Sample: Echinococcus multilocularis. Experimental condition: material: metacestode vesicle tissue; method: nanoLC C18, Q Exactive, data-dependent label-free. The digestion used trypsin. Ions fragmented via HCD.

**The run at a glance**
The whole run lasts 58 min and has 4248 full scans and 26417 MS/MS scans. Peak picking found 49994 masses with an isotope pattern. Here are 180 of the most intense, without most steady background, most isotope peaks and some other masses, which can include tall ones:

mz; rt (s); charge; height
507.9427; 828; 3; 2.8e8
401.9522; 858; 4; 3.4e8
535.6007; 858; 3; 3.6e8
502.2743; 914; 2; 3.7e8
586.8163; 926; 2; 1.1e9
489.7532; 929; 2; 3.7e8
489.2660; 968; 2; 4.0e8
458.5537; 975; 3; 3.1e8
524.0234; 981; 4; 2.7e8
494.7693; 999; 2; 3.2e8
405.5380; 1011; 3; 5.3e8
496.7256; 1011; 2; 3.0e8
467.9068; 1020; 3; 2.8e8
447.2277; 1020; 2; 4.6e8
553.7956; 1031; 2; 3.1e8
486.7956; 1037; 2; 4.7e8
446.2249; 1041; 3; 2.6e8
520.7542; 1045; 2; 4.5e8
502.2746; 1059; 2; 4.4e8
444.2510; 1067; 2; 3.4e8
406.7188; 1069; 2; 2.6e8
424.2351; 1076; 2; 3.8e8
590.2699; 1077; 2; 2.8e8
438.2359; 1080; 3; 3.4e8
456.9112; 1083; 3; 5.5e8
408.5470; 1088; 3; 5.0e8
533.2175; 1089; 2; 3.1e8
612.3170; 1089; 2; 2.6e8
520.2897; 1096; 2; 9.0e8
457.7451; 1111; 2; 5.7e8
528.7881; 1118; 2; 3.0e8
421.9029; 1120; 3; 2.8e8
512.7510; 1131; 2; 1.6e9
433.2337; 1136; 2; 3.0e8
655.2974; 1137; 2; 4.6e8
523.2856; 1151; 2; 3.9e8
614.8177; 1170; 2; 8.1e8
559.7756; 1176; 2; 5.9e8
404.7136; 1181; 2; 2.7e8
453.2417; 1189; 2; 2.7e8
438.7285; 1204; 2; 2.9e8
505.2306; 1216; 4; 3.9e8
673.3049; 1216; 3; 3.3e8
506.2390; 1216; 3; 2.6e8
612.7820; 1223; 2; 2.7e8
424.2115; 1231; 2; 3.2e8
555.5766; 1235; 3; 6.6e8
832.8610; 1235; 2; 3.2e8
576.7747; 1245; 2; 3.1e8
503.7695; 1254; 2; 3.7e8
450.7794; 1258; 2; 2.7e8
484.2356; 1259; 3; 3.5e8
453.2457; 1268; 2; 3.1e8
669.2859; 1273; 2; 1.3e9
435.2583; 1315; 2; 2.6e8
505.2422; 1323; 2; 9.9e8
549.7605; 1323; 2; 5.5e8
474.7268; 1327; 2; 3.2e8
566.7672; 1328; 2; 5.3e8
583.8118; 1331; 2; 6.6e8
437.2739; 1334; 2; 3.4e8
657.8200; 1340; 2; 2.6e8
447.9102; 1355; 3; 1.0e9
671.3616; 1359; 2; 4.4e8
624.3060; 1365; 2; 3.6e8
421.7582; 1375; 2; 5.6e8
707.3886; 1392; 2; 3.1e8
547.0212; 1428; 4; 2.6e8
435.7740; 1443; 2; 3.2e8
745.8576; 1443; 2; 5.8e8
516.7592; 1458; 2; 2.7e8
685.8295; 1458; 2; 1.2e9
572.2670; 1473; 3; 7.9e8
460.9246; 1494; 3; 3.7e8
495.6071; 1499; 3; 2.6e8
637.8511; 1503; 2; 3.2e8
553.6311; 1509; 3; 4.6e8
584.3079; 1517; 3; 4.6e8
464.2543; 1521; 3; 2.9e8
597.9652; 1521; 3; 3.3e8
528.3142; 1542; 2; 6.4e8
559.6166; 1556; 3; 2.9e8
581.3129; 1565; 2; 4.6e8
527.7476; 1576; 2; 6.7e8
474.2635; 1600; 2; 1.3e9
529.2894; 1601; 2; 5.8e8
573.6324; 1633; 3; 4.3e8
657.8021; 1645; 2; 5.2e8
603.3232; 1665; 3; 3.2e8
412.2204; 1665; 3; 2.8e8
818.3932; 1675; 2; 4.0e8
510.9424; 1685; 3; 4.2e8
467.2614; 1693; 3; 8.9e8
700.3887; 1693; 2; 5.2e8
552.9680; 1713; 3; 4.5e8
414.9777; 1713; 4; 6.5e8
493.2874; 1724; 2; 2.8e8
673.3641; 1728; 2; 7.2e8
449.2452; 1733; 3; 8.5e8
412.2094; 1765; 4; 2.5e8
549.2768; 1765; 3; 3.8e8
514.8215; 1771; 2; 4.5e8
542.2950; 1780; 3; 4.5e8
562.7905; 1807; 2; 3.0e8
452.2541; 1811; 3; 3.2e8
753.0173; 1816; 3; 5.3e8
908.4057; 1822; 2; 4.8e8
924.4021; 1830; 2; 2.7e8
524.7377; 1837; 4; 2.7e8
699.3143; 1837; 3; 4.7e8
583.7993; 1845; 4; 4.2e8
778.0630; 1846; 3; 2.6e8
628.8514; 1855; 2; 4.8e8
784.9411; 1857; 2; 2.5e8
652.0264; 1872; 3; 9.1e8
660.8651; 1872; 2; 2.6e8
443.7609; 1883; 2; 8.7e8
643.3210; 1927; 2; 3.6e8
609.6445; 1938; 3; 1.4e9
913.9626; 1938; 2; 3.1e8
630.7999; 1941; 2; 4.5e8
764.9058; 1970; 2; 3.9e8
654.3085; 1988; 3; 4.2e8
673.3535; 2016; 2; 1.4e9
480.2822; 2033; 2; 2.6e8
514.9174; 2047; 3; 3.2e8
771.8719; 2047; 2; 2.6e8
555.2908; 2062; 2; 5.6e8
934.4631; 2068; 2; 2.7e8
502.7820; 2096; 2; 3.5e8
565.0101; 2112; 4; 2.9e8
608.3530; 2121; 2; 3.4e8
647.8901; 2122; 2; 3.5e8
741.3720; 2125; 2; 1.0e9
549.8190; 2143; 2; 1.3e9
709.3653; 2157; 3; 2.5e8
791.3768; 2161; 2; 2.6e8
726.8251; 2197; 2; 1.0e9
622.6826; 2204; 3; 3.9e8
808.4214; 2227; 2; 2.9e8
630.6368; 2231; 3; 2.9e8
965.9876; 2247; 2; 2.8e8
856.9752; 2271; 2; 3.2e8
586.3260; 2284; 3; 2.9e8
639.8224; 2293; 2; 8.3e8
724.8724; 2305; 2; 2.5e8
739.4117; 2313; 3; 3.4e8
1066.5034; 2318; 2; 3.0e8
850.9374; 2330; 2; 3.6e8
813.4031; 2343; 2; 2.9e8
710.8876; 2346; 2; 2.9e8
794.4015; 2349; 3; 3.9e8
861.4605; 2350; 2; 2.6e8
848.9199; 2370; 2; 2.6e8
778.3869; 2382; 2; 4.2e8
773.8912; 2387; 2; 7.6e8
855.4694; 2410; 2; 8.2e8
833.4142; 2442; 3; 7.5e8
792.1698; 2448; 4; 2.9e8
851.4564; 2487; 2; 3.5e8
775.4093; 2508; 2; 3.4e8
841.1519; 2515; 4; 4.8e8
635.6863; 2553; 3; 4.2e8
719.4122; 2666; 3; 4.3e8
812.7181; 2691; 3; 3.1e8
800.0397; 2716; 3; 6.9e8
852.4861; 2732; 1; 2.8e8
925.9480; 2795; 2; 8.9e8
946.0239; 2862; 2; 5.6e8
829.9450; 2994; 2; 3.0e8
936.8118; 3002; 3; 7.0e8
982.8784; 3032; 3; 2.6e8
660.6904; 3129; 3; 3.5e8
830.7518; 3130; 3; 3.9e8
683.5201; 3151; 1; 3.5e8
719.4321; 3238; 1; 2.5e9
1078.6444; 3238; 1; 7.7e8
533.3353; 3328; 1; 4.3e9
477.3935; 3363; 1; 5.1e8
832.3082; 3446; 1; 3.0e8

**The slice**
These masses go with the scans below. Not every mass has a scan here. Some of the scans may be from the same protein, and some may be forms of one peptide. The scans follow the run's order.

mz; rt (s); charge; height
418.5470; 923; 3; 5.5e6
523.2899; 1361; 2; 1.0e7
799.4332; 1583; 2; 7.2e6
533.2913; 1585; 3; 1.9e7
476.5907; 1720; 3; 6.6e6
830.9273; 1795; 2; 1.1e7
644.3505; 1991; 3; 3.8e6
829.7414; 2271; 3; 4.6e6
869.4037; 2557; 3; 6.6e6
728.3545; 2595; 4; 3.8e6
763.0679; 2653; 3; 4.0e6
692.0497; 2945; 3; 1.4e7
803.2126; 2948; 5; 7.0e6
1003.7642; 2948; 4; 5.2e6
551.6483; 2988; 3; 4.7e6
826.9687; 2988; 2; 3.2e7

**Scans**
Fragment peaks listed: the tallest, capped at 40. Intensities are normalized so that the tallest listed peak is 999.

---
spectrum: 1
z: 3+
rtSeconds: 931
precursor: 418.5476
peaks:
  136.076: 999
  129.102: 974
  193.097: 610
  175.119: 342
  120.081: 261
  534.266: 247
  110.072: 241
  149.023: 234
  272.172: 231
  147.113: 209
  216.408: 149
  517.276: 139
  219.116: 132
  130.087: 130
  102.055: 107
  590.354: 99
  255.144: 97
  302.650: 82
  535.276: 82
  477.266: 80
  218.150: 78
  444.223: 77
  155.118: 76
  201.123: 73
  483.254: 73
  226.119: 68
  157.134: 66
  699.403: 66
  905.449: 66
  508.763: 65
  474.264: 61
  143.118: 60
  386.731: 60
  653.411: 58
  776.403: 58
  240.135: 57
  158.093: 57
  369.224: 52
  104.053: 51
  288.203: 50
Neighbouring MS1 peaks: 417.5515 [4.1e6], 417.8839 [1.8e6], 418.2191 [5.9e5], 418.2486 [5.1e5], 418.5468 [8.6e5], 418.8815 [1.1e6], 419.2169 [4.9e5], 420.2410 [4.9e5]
Peptide candidates: {"GYKENKDFPR": 0.99}
From: Cat eye syndrome critical region protein 5 (EmuJ_000771600, A0A068YD55)
Peak identities:
immonium E	102.055
immonium F	120.081
immonium Y	136.076
y1-NH3	158.093
y1	175.119
a2	193.097
y2-NH3	255.144
y2	272.172
y7-H2O(2+)	444.223
y8-NH3(2+)	508.763
y8(2+)	517.276
y4	534.266
y6	776.403
y7	905.449

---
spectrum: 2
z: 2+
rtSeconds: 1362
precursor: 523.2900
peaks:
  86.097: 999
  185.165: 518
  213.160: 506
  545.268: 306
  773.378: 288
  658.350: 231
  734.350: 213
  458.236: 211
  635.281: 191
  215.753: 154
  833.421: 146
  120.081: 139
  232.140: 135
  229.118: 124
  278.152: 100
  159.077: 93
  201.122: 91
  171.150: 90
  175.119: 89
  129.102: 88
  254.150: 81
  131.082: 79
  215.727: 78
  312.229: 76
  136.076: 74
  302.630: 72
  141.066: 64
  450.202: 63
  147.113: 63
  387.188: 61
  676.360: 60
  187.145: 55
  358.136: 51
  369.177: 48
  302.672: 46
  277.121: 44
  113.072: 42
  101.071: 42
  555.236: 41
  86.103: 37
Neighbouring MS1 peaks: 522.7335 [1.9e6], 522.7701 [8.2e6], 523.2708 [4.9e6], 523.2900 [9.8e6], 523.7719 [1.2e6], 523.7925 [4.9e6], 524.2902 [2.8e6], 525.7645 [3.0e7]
Peptide candidates: {"VLVVGQGDMK": 0.99}
From: Cat eye syndrome critical region protein 5 (EmuJ_000771600, A0A068YD55)
Peak identities:
immonium L/I	86.097
immonium Q	101.071
y1-H2O	129.102
y1	147.113
a2	185.165
b2	213.160
y2	278.152
b3	312.229
internal GQGD	358.136
y4	450.202
y6	635.281
y7	734.350
y8	833.421
Probable second peptide in the scan: GTIDLSPEGR, charge 2, m/z 522.77; its peaks: b2 159.077, y1 175.119, y2 232.140, b4 387.188, y4 458.236, y5 545.268, y6 658.350, y7 773.378

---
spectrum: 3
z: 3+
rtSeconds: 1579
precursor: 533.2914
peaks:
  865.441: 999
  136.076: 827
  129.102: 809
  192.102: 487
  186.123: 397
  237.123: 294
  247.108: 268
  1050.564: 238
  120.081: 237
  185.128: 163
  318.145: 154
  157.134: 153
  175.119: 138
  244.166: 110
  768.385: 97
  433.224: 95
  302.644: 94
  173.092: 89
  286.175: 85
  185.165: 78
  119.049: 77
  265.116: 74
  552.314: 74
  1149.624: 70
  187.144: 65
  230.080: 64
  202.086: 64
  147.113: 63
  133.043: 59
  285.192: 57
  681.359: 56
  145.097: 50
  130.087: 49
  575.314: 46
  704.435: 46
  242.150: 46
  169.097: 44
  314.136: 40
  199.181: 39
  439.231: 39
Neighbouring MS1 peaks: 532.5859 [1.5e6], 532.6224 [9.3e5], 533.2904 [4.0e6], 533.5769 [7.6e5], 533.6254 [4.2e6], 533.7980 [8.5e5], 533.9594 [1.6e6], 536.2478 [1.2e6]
Peptide candidates: {"YTALVGKPSEITYR": 0.99}
From: Cat eye syndrome critical region protein 5 (EmuJ_000771600, A0A068YD55)
Peak identities:
immonium Y	136.076
internal TA-CO	145.097
internal AL-CO	157.134
internal TA	173.092
y1	175.119
internal AL	185.128
internal GK	186.123
a2	237.123
b2-H2O	247.108
b2	265.116
internal VGK	285.192
internal TAL	286.175
internal PSE	314.136
b3-H2O	318.145
y7(2+)	433.224
y3	439.231
y4	552.314
y10(2+)	575.314
y5	681.359
y6	768.385
y7	865.441
y9	1050.564
y10	1149.624

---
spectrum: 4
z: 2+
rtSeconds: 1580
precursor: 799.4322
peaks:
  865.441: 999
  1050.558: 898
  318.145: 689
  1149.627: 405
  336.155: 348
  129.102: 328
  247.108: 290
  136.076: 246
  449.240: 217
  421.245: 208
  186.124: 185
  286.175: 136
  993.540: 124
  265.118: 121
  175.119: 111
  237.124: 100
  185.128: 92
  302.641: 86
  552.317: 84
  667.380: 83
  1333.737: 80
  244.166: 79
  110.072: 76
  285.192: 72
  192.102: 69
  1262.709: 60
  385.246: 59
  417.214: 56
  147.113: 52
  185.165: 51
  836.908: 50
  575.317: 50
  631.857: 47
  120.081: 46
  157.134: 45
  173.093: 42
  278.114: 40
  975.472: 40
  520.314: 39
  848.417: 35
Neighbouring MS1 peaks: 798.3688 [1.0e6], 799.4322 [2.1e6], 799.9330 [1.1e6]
The same neutral mass as scan 3, at another charge and at about the same time. Shared peaks include that scan's b2, y1, y4, y7, y9, y10 and y10(2+).
Peptide candidates: {"YTALVGKPSEITYR": 0.99}
From: Cat eye syndrome critical region protein 5 (EmuJ_000771600, A0A068YD55)
Peak identities:
immonium Y	136.076
internal AL-CO	157.134
internal TA	173.093
y1	175.119
internal AL	185.128
internal GK	186.124
a2	237.124
b2-H2O	247.108
b2	265.118
internal VGK	285.192
internal TAL	286.175
b3-H2O	318.145
b3	336.155
internal TALV	385.246
a4	421.245
b4	449.240
y4	552.317
y10(2+)	575.317
y11(2+)	631.857
y12(2+)	667.380
y7-NH3	848.417
y7	865.441
y8	993.540
y9	1050.558
y10	1149.627
y11	1262.709
y12	1333.737

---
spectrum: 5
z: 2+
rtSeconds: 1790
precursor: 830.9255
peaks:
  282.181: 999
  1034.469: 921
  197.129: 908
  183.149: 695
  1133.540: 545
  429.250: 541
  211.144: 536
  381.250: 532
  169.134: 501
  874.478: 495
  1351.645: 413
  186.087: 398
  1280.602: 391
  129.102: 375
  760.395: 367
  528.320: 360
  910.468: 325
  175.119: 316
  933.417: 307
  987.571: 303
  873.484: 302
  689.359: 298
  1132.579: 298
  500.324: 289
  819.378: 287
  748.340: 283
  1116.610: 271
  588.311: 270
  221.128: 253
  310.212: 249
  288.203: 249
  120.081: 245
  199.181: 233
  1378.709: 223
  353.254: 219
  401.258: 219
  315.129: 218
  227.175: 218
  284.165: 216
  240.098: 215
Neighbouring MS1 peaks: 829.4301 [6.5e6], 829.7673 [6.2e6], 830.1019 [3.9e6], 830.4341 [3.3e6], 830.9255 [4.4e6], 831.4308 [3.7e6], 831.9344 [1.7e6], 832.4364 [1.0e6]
Peptide candidates: {"VPIAFVTNAC(+57.02)GNAQAK": 0.99}
From: Cat eye syndrome critical region protein 5 (EmuJ_000771600, A0A068YD55)
Peak identities:
immonium F	120.081
y1-H2O	129.102
a2	169.134
internal PI-CO	183.149
internal NA	186.087
b2	197.129
internal PI	211.144
internal PIA	282.181
b3	310.212
a4	353.254
b4	381.250
internal PIAF	429.250
a5	500.324
b5	528.320
y6	588.311
y7	748.340
y8	819.378
y9	933.417
y10	1034.469
y11	1133.540
y12	1280.602
y13	1351.645

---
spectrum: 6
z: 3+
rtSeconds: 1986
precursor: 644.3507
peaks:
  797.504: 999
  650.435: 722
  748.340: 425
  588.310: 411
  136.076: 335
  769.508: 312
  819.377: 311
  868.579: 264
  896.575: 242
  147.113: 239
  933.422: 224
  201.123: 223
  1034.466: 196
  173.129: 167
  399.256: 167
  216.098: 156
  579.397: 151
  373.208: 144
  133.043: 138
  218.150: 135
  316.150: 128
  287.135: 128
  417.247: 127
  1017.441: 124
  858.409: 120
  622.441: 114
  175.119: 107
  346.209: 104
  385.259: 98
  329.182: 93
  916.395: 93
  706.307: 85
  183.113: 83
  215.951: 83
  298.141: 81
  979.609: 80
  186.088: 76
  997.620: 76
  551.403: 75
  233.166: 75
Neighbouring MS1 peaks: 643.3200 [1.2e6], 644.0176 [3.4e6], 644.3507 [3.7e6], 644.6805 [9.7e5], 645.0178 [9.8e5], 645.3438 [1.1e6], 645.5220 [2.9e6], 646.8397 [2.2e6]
Peptide candidates: {"LRVPIAFVTNAC(+57.02)GNAQAK picked at isotope +1": 0.99}
From: Cat eye syndrome critical region protein 5 (EmuJ_000771600, A0A068YD55)
Peak identities:
immonium C(cam)	133.043
y1	147.113
internal NA	186.088
y2-NH3	201.123
internal TN	216.098
y2	218.150
internal TNA	287.135
y3-NH3	329.182
y3	346.209
b7(2+)	399.256
y4	417.247
a5	551.403
b5	579.397
y6	588.310
a6	622.441
b6	650.435
y7	748.340
a7	769.508
b7	797.504
y8	819.377
a8	868.579
b8	896.575
y9-NH3	916.395
y9	933.422
b9-H2O	979.609
b9	997.620
y10-NH3	1017.441
y10	1034.466

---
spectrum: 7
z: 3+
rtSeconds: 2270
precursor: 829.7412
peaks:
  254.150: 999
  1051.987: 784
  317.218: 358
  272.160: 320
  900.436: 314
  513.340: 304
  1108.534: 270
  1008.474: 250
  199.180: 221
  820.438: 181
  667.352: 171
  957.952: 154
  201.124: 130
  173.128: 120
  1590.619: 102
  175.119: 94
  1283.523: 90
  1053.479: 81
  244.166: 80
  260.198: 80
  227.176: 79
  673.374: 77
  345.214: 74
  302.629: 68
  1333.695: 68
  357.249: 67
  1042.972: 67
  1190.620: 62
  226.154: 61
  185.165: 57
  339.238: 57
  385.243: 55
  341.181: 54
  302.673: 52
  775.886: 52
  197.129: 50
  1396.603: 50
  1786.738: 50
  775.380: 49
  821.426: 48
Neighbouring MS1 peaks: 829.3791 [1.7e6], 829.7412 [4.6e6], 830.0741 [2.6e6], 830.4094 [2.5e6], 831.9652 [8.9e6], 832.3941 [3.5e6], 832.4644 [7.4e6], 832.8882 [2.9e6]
Peptide candidates: {"ASIISTDSYTDERLDFC(+57.02)PVGLK": 0.99}
From: Cat eye syndrome critical region protein 5 (EmuJ_000771600, A0A068YD55)
Peak identities:
internal SI-CO	173.128
internal PV	197.129
internal II-CO	199.180
internal SI	201.124
internal II	227.176
a3	244.166
b3-H2O	254.150
y2	260.198
b3	272.160
y3	317.218
a4	357.249
b4	385.243
y5	513.340
y11(2+)	667.352
y6	673.374
b8	775.380
y7	820.438
y15(2+)	900.436
y16(2+)	957.952
y17(2+)	1008.474
y18-H2O(2+)	1042.972
y18(2+)	1051.987
y19(2+)	1108.534
y11	1333.695

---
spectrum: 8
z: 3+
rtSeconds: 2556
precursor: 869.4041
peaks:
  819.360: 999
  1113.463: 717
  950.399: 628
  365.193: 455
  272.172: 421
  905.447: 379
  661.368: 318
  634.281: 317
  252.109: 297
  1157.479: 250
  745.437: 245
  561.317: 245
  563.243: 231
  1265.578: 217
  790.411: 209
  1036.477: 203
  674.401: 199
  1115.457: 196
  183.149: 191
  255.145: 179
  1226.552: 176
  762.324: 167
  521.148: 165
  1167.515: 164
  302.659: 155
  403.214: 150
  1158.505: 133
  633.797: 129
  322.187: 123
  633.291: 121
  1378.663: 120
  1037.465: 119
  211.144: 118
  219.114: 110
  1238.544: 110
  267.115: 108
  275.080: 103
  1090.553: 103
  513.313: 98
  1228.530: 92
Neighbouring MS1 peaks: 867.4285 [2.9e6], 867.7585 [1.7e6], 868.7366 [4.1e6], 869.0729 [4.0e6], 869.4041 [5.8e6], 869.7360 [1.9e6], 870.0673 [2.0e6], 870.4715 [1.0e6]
Peptide candidates: {"NHLPVLAC(+57.02)NMDLLYMGQAC(+57.02)MPR picked at isotope +2": 0.99}
From: Cat eye syndrome critical region protein 5 (EmuJ_000771600, A0A068YD55)
Peak identities:
internal LP-CO	183.149
internal LP	211.144
b2	252.109
y2-NH3	255.145
y2	272.172
internal C(+57.02)N	275.080
b3	365.193
y3	403.214
internal C(+57.02)NMD	521.148
b5	561.317
y4	563.243
b11(2+)	633.291
b11(2+) iso1	633.797
y5	634.281
b6	674.401
b7	745.437
y7	819.360
y8	950.399
y9	1113.463
b20-NH3(2+)	1158.505
y10	1226.552
b11	1265.578
b12	1378.663

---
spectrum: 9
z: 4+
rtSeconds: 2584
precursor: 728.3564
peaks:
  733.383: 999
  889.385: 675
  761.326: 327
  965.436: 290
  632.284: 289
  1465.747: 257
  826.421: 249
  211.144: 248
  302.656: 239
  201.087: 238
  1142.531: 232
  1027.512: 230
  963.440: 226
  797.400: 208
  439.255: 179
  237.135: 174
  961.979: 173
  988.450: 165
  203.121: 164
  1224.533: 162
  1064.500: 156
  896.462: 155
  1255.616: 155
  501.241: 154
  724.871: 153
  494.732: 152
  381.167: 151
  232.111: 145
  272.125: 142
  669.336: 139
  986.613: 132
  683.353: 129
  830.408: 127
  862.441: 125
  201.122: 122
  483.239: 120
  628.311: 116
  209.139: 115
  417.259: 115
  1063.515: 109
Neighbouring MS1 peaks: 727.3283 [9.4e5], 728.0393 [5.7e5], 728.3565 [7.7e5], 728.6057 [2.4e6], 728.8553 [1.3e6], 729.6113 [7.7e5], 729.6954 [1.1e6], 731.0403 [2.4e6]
Peptide candidates: {"HVYTMEQVAEAWPLLDMVNHENRK": 0.99}
From: Cat eye syndrome critical region protein 5 (EmuJ_000771600, A0A068YD55)
Peak identities:
internal AE	201.087
a2	209.139
internal PL	211.144
b2	237.135
internal AEA	272.125
b6(2+)	381.167
y3	417.259
internal PLLD	439.255
b4-H2O	483.239
b8(2+)	494.732
b4	501.241
y10(2+)	628.311
b5	632.284
y5	683.353
y12-NH3(2+)	724.871
y12(2+)	733.383
b6	761.326
y6	797.400
y13(2+)	826.421
b7	889.385
y7	896.462
y16(2+)	961.979
b8	988.450
y8	1027.512
y9	1142.531
y10	1255.616
y12	1465.747

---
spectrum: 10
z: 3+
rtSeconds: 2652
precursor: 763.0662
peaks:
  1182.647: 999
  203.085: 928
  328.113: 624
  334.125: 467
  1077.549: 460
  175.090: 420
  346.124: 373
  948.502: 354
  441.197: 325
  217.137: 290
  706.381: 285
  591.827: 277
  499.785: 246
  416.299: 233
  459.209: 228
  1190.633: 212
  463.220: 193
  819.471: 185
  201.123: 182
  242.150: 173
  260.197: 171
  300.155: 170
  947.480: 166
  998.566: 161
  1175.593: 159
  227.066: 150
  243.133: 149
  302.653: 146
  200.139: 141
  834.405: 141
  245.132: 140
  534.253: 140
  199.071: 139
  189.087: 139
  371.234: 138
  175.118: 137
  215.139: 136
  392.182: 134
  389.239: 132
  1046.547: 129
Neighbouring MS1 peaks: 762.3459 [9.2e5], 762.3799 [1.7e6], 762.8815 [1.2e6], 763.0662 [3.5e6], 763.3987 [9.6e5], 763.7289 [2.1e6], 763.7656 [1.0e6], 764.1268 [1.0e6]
Peptide candidates: {"(+42.01)-SDTLADLYAIPSPEQLDIRK": 0.90}
From: Cat eye syndrome critical region protein 5 (EmuJ_000771600, A0A068YD55)
Peak identities:
y3-NH3(2+)	200.139
b2-H2O	227.066
internal LAD	300.155
b3-H2O	328.113
b3	346.124
internal DLY	392.182
y3	416.299
b4-H2O	441.197
b4	459.209
internal ADLY	463.220
y8(2+)	499.785
y10(2+)	591.827
y8	998.566
y10	1182.647

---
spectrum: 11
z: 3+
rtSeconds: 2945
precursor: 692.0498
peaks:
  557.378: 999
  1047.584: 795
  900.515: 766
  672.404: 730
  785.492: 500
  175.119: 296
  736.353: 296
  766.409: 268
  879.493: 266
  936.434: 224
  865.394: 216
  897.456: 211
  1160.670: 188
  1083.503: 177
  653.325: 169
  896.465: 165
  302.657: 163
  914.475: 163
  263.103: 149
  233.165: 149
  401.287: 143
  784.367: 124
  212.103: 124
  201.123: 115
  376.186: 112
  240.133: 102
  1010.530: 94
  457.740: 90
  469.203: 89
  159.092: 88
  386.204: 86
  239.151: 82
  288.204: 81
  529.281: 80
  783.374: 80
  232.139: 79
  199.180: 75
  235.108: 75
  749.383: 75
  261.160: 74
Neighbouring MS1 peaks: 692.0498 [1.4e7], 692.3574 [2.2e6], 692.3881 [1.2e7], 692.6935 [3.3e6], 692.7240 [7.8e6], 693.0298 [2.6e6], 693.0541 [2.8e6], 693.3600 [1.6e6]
Peptide candidates: {"QKEPNFGLLFDIDGVLLR": 0.99}
From: Cat eye syndrome critical region protein 5 (EmuJ_000771600, A0A068YD55)
Peak identities:
y1	175.119
internal PN	212.103
internal LF-CO	233.165
internal FD-CO	235.108
b2-H2O	239.151
b2-NH3	240.133
internal LF	261.160
internal FD	263.103
y2	288.204
internal LFD	376.186
b3	386.204
y3	401.287
b8(2+)	457.740
internal PNFGL	529.281
y5	557.378
y6	672.404
b7-H2O	783.374
b7-NH3	784.367
y7	785.492
b8-H2O	896.465
b8-NH3	897.456
y8	900.515
b8	914.475
b9-NH3	1010.530
y9	1047.584
y10	1160.670
Probable second peptide in the scan: IPQNEAIIIFAEGNFWGR, charge 3, m/z 692.36; its peaks: y2 232.139, b6 653.325, y6 736.353, b7 766.409, y7 865.394, b8 879.493, y8 936.434, y9 1083.503

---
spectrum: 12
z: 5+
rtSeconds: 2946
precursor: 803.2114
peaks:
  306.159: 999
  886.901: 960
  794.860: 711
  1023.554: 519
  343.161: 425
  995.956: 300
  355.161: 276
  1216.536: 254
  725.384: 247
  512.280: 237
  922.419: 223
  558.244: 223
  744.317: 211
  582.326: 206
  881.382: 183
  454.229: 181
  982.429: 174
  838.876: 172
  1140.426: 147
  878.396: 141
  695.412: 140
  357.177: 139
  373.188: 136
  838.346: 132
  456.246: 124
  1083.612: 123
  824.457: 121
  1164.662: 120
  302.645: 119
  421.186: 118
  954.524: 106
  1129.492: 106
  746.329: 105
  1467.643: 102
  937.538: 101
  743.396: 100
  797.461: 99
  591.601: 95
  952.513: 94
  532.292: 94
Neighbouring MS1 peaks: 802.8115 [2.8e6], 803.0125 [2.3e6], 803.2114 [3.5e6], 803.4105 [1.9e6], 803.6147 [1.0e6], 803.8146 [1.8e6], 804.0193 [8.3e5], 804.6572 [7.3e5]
Peptide candidates: {"VDQLSSILNIELKPEQVIFAPSPFQSFTHWHDMR picked at isotope +2": 0.85, "VDQLSSILNIELKPEQ(+0.98)VIFAPSPFQSFTHWHDMR picked at isotope +1": 0.05, "VDQLSSILN(+0.98)IELKPEQVIFAPSPFQSFTHWHDMR picked at isotope +1": 0.05}
The 1 Da shift has two readings: isotope or deamidation.
From: Cat eye syndrome critical region protein 5 (EmuJ_000771600, A0A068YD55)
Peak identities (best match):
y2	306.159
b3	343.161
internal PEQ	355.161
internal DQL	357.177
internal PFQ	373.188
y3	421.186
internal PEQV	454.229
b4	456.246
y4	558.244
y14(3+)	591.601
b7-H2O	725.384
b7	743.396
y5	744.317
y11(2+)	746.329
y12(2+)	794.860
y14-NH3(2+)	878.396
y6	881.382
y14(2+)	886.901
y15(2+)	922.419
b9-H2O	952.513
y7	982.429
y16(2+)	995.956
b10	1083.612
y8	1129.492
y9	1216.536

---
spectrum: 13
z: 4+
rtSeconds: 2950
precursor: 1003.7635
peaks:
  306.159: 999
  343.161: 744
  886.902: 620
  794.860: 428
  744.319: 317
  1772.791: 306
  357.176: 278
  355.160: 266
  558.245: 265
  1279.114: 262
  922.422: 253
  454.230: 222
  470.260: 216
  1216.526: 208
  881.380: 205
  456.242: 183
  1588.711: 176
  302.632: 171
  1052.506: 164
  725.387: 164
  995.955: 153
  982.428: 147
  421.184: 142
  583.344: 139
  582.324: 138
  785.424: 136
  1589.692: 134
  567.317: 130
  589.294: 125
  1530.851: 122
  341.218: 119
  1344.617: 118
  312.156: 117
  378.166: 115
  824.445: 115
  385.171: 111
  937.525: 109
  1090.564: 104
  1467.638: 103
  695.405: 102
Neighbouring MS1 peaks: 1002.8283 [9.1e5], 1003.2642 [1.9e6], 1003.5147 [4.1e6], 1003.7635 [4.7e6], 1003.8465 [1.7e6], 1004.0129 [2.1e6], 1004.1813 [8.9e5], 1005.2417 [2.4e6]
Peptide candidates: {"VDQLSSILNIELKPEQVIFAPSPFQSFTHWHDMR picked at isotope +2": 0.85}
From: Cat eye syndrome critical region protein 5 (EmuJ_000771600, A0A068YD55)
Peak identities:
y2	306.159
internal ILN	341.218
b3	343.161
internal PEQ	355.160
internal DQL	357.176
y3	421.184
internal PEQV	454.230
b4	456.242
internal LNIE	470.260
y4	558.245
internal PEQVI	567.317
b7-H2O	725.387
y5	744.319
y12(2+)	794.860
y6	881.380
y14(2+)	886.902
y15(2+)	922.422
y7	982.428
y16(2+)	995.955
y17(2+)	1052.506
y9	1216.526
y21(2+)	1279.114
y12	1588.711
y14	1772.791

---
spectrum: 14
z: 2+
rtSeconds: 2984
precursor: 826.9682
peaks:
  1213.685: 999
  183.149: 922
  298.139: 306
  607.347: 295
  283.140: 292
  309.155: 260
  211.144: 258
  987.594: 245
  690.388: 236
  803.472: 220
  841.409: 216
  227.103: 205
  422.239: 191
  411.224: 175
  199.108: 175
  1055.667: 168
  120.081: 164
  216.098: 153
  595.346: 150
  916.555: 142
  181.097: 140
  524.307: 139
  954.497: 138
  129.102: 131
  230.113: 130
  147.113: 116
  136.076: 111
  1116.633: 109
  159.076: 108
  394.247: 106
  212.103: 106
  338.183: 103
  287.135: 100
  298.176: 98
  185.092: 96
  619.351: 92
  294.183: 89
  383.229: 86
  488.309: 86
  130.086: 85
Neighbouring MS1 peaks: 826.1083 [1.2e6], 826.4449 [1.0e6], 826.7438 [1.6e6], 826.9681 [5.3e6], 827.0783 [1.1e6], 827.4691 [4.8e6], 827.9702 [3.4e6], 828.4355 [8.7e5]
Peptide candidates: {"GATPIPEALLAMDLLK": 0.99}
From: Cat eye syndrome critical region protein 5 (EmuJ_000771600, A0A068YD55)
Peak identities:
y1-H2O	129.102
y1-NH3	130.086
y1	147.113
internal TP-H2O	181.097
internal PI-CO	183.149
internal TP	199.108
internal PI	211.144
b3-H2O	212.103
internal PE	227.103
b3	230.113
internal PEA	298.139
b4-H2O	309.155
internal ATPI	383.229
internal IPEA	411.224
b5-H2O	422.239
y4	488.309
internal PEALL	524.307
internal PEALLA	595.346
y11(2+)	607.347
y5	619.351
y6	690.388
y7	803.472
y8	916.555
y9	987.594
y10	1116.633
y11	1213.685

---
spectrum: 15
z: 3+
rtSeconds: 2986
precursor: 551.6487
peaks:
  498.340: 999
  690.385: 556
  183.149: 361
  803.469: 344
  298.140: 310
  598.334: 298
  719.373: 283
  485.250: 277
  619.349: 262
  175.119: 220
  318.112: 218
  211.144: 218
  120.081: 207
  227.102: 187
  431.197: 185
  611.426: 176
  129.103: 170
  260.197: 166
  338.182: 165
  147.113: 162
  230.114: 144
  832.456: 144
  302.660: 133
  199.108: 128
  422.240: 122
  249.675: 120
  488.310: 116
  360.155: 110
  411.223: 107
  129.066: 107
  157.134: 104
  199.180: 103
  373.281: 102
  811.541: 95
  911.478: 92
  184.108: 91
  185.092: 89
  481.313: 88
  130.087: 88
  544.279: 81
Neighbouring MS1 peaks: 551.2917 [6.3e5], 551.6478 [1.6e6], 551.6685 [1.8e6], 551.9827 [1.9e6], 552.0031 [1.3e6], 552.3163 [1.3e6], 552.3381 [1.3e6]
The same neutral mass as scan 14, at another charge and at about the same time. Shared peaks include that scan's b3, y1, y4, y5, y6 and y7.
Peptide candidates: {"GATPIPEALLAMDLLK": 0.99}
From: Cat eye syndrome critical region protein 5 (EmuJ_000771600, A0A068YD55)
Peak identities:
b2	129.066
y1-H2O	129.103
y1-NH3	130.087
y1	147.113
b3	230.114
y2	260.197
internal PEA	298.140
internal AMD	318.112
y3	373.281
internal IPEA	411.223
b5-H2O	422.240
internal LAMD	431.197
y4	488.310
y5	619.349
y6	690.385
b8-H2O	719.373
y7	803.469
b9-H2O	832.456

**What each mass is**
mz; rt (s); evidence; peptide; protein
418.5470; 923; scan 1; GYKENKDFPR; Cat eye syndrome critical region protein 5 (A0A068YD55)
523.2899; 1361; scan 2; VLVVGQGDMK; Cat eye syndrome critical region protein 5 (A0A068YD55)
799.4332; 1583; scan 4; YTALVGKPSEITYR; Cat eye syndrome critical region protein 5 (A0A068YD55)
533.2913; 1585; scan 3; YTALVGKPSEITYR; Cat eye syndrome critical region protein 5 (A0A068YD55)
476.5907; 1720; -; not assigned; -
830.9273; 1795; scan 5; VPIAFVTNAC(+57.02)GNAQAK; Cat eye syndrome critical region protein 5 (A0A068YD55)
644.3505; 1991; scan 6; LRVPIAFVTNAC(+57.02)GNAQAK picked at isotope +1; Cat eye syndrome critical region protein 5 (A0A068YD55)
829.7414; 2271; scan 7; ASIISTDSYTDERLDFC(+57.02)PVGLK; Cat eye syndrome critical region protein 5 (A0A068YD55)
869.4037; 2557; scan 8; NHLPVLAC(+57.02)NMDLLYMGQAC(+57.02)MPR picked at isotope +2; Cat eye syndrome critical region protein 5 (A0A068YD55)
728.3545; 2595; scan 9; HVYTMEQVAEAWPLLDMVNHENRK; Cat eye syndrome critical region protein 5 (A0A068YD55)
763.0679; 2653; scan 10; (+42.01)-SDTLADLYAIPSPEQLDIRK; Cat eye syndrome critical region protein 5 (A0A068YD55)
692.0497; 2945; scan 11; QKEPNFGLLFDIDGVLLR; Cat eye syndrome critical region protein 5 (A0A068YD55)
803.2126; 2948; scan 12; VDQLSSILNIELKPEQVIFAPSPFQSFTHWHDMR picked at isotope +2; Cat eye syndrome critical region protein 5 (A0A068YD55)
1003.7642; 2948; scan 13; VDQLSSILNIELKPEQVIFAPSPFQSFTHWHDMR picked at isotope +2; Cat eye syndrome critical region protein 5 (A0A068YD55)
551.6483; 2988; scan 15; GATPIPEALLAMDLLK; Cat eye syndrome critical region protein 5 (A0A068YD55)
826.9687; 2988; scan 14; GATPIPEALLAMDLLK; Cat eye syndrome critical region protein 5 (A0A068YD55)

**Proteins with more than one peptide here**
- Scans 1, 2, 3, 4, 5, 6, 7, 8, 9, 10, 11, 12, 13, 14 and 15: 12 peptides of Cat eye syndrome critical region protein 5 (EmuJ_000771600, A0A068YD55). These scans cover residues 2-77, 83-144, 154-177, 182-191, 231-252 and 276-289 of its 441 residues.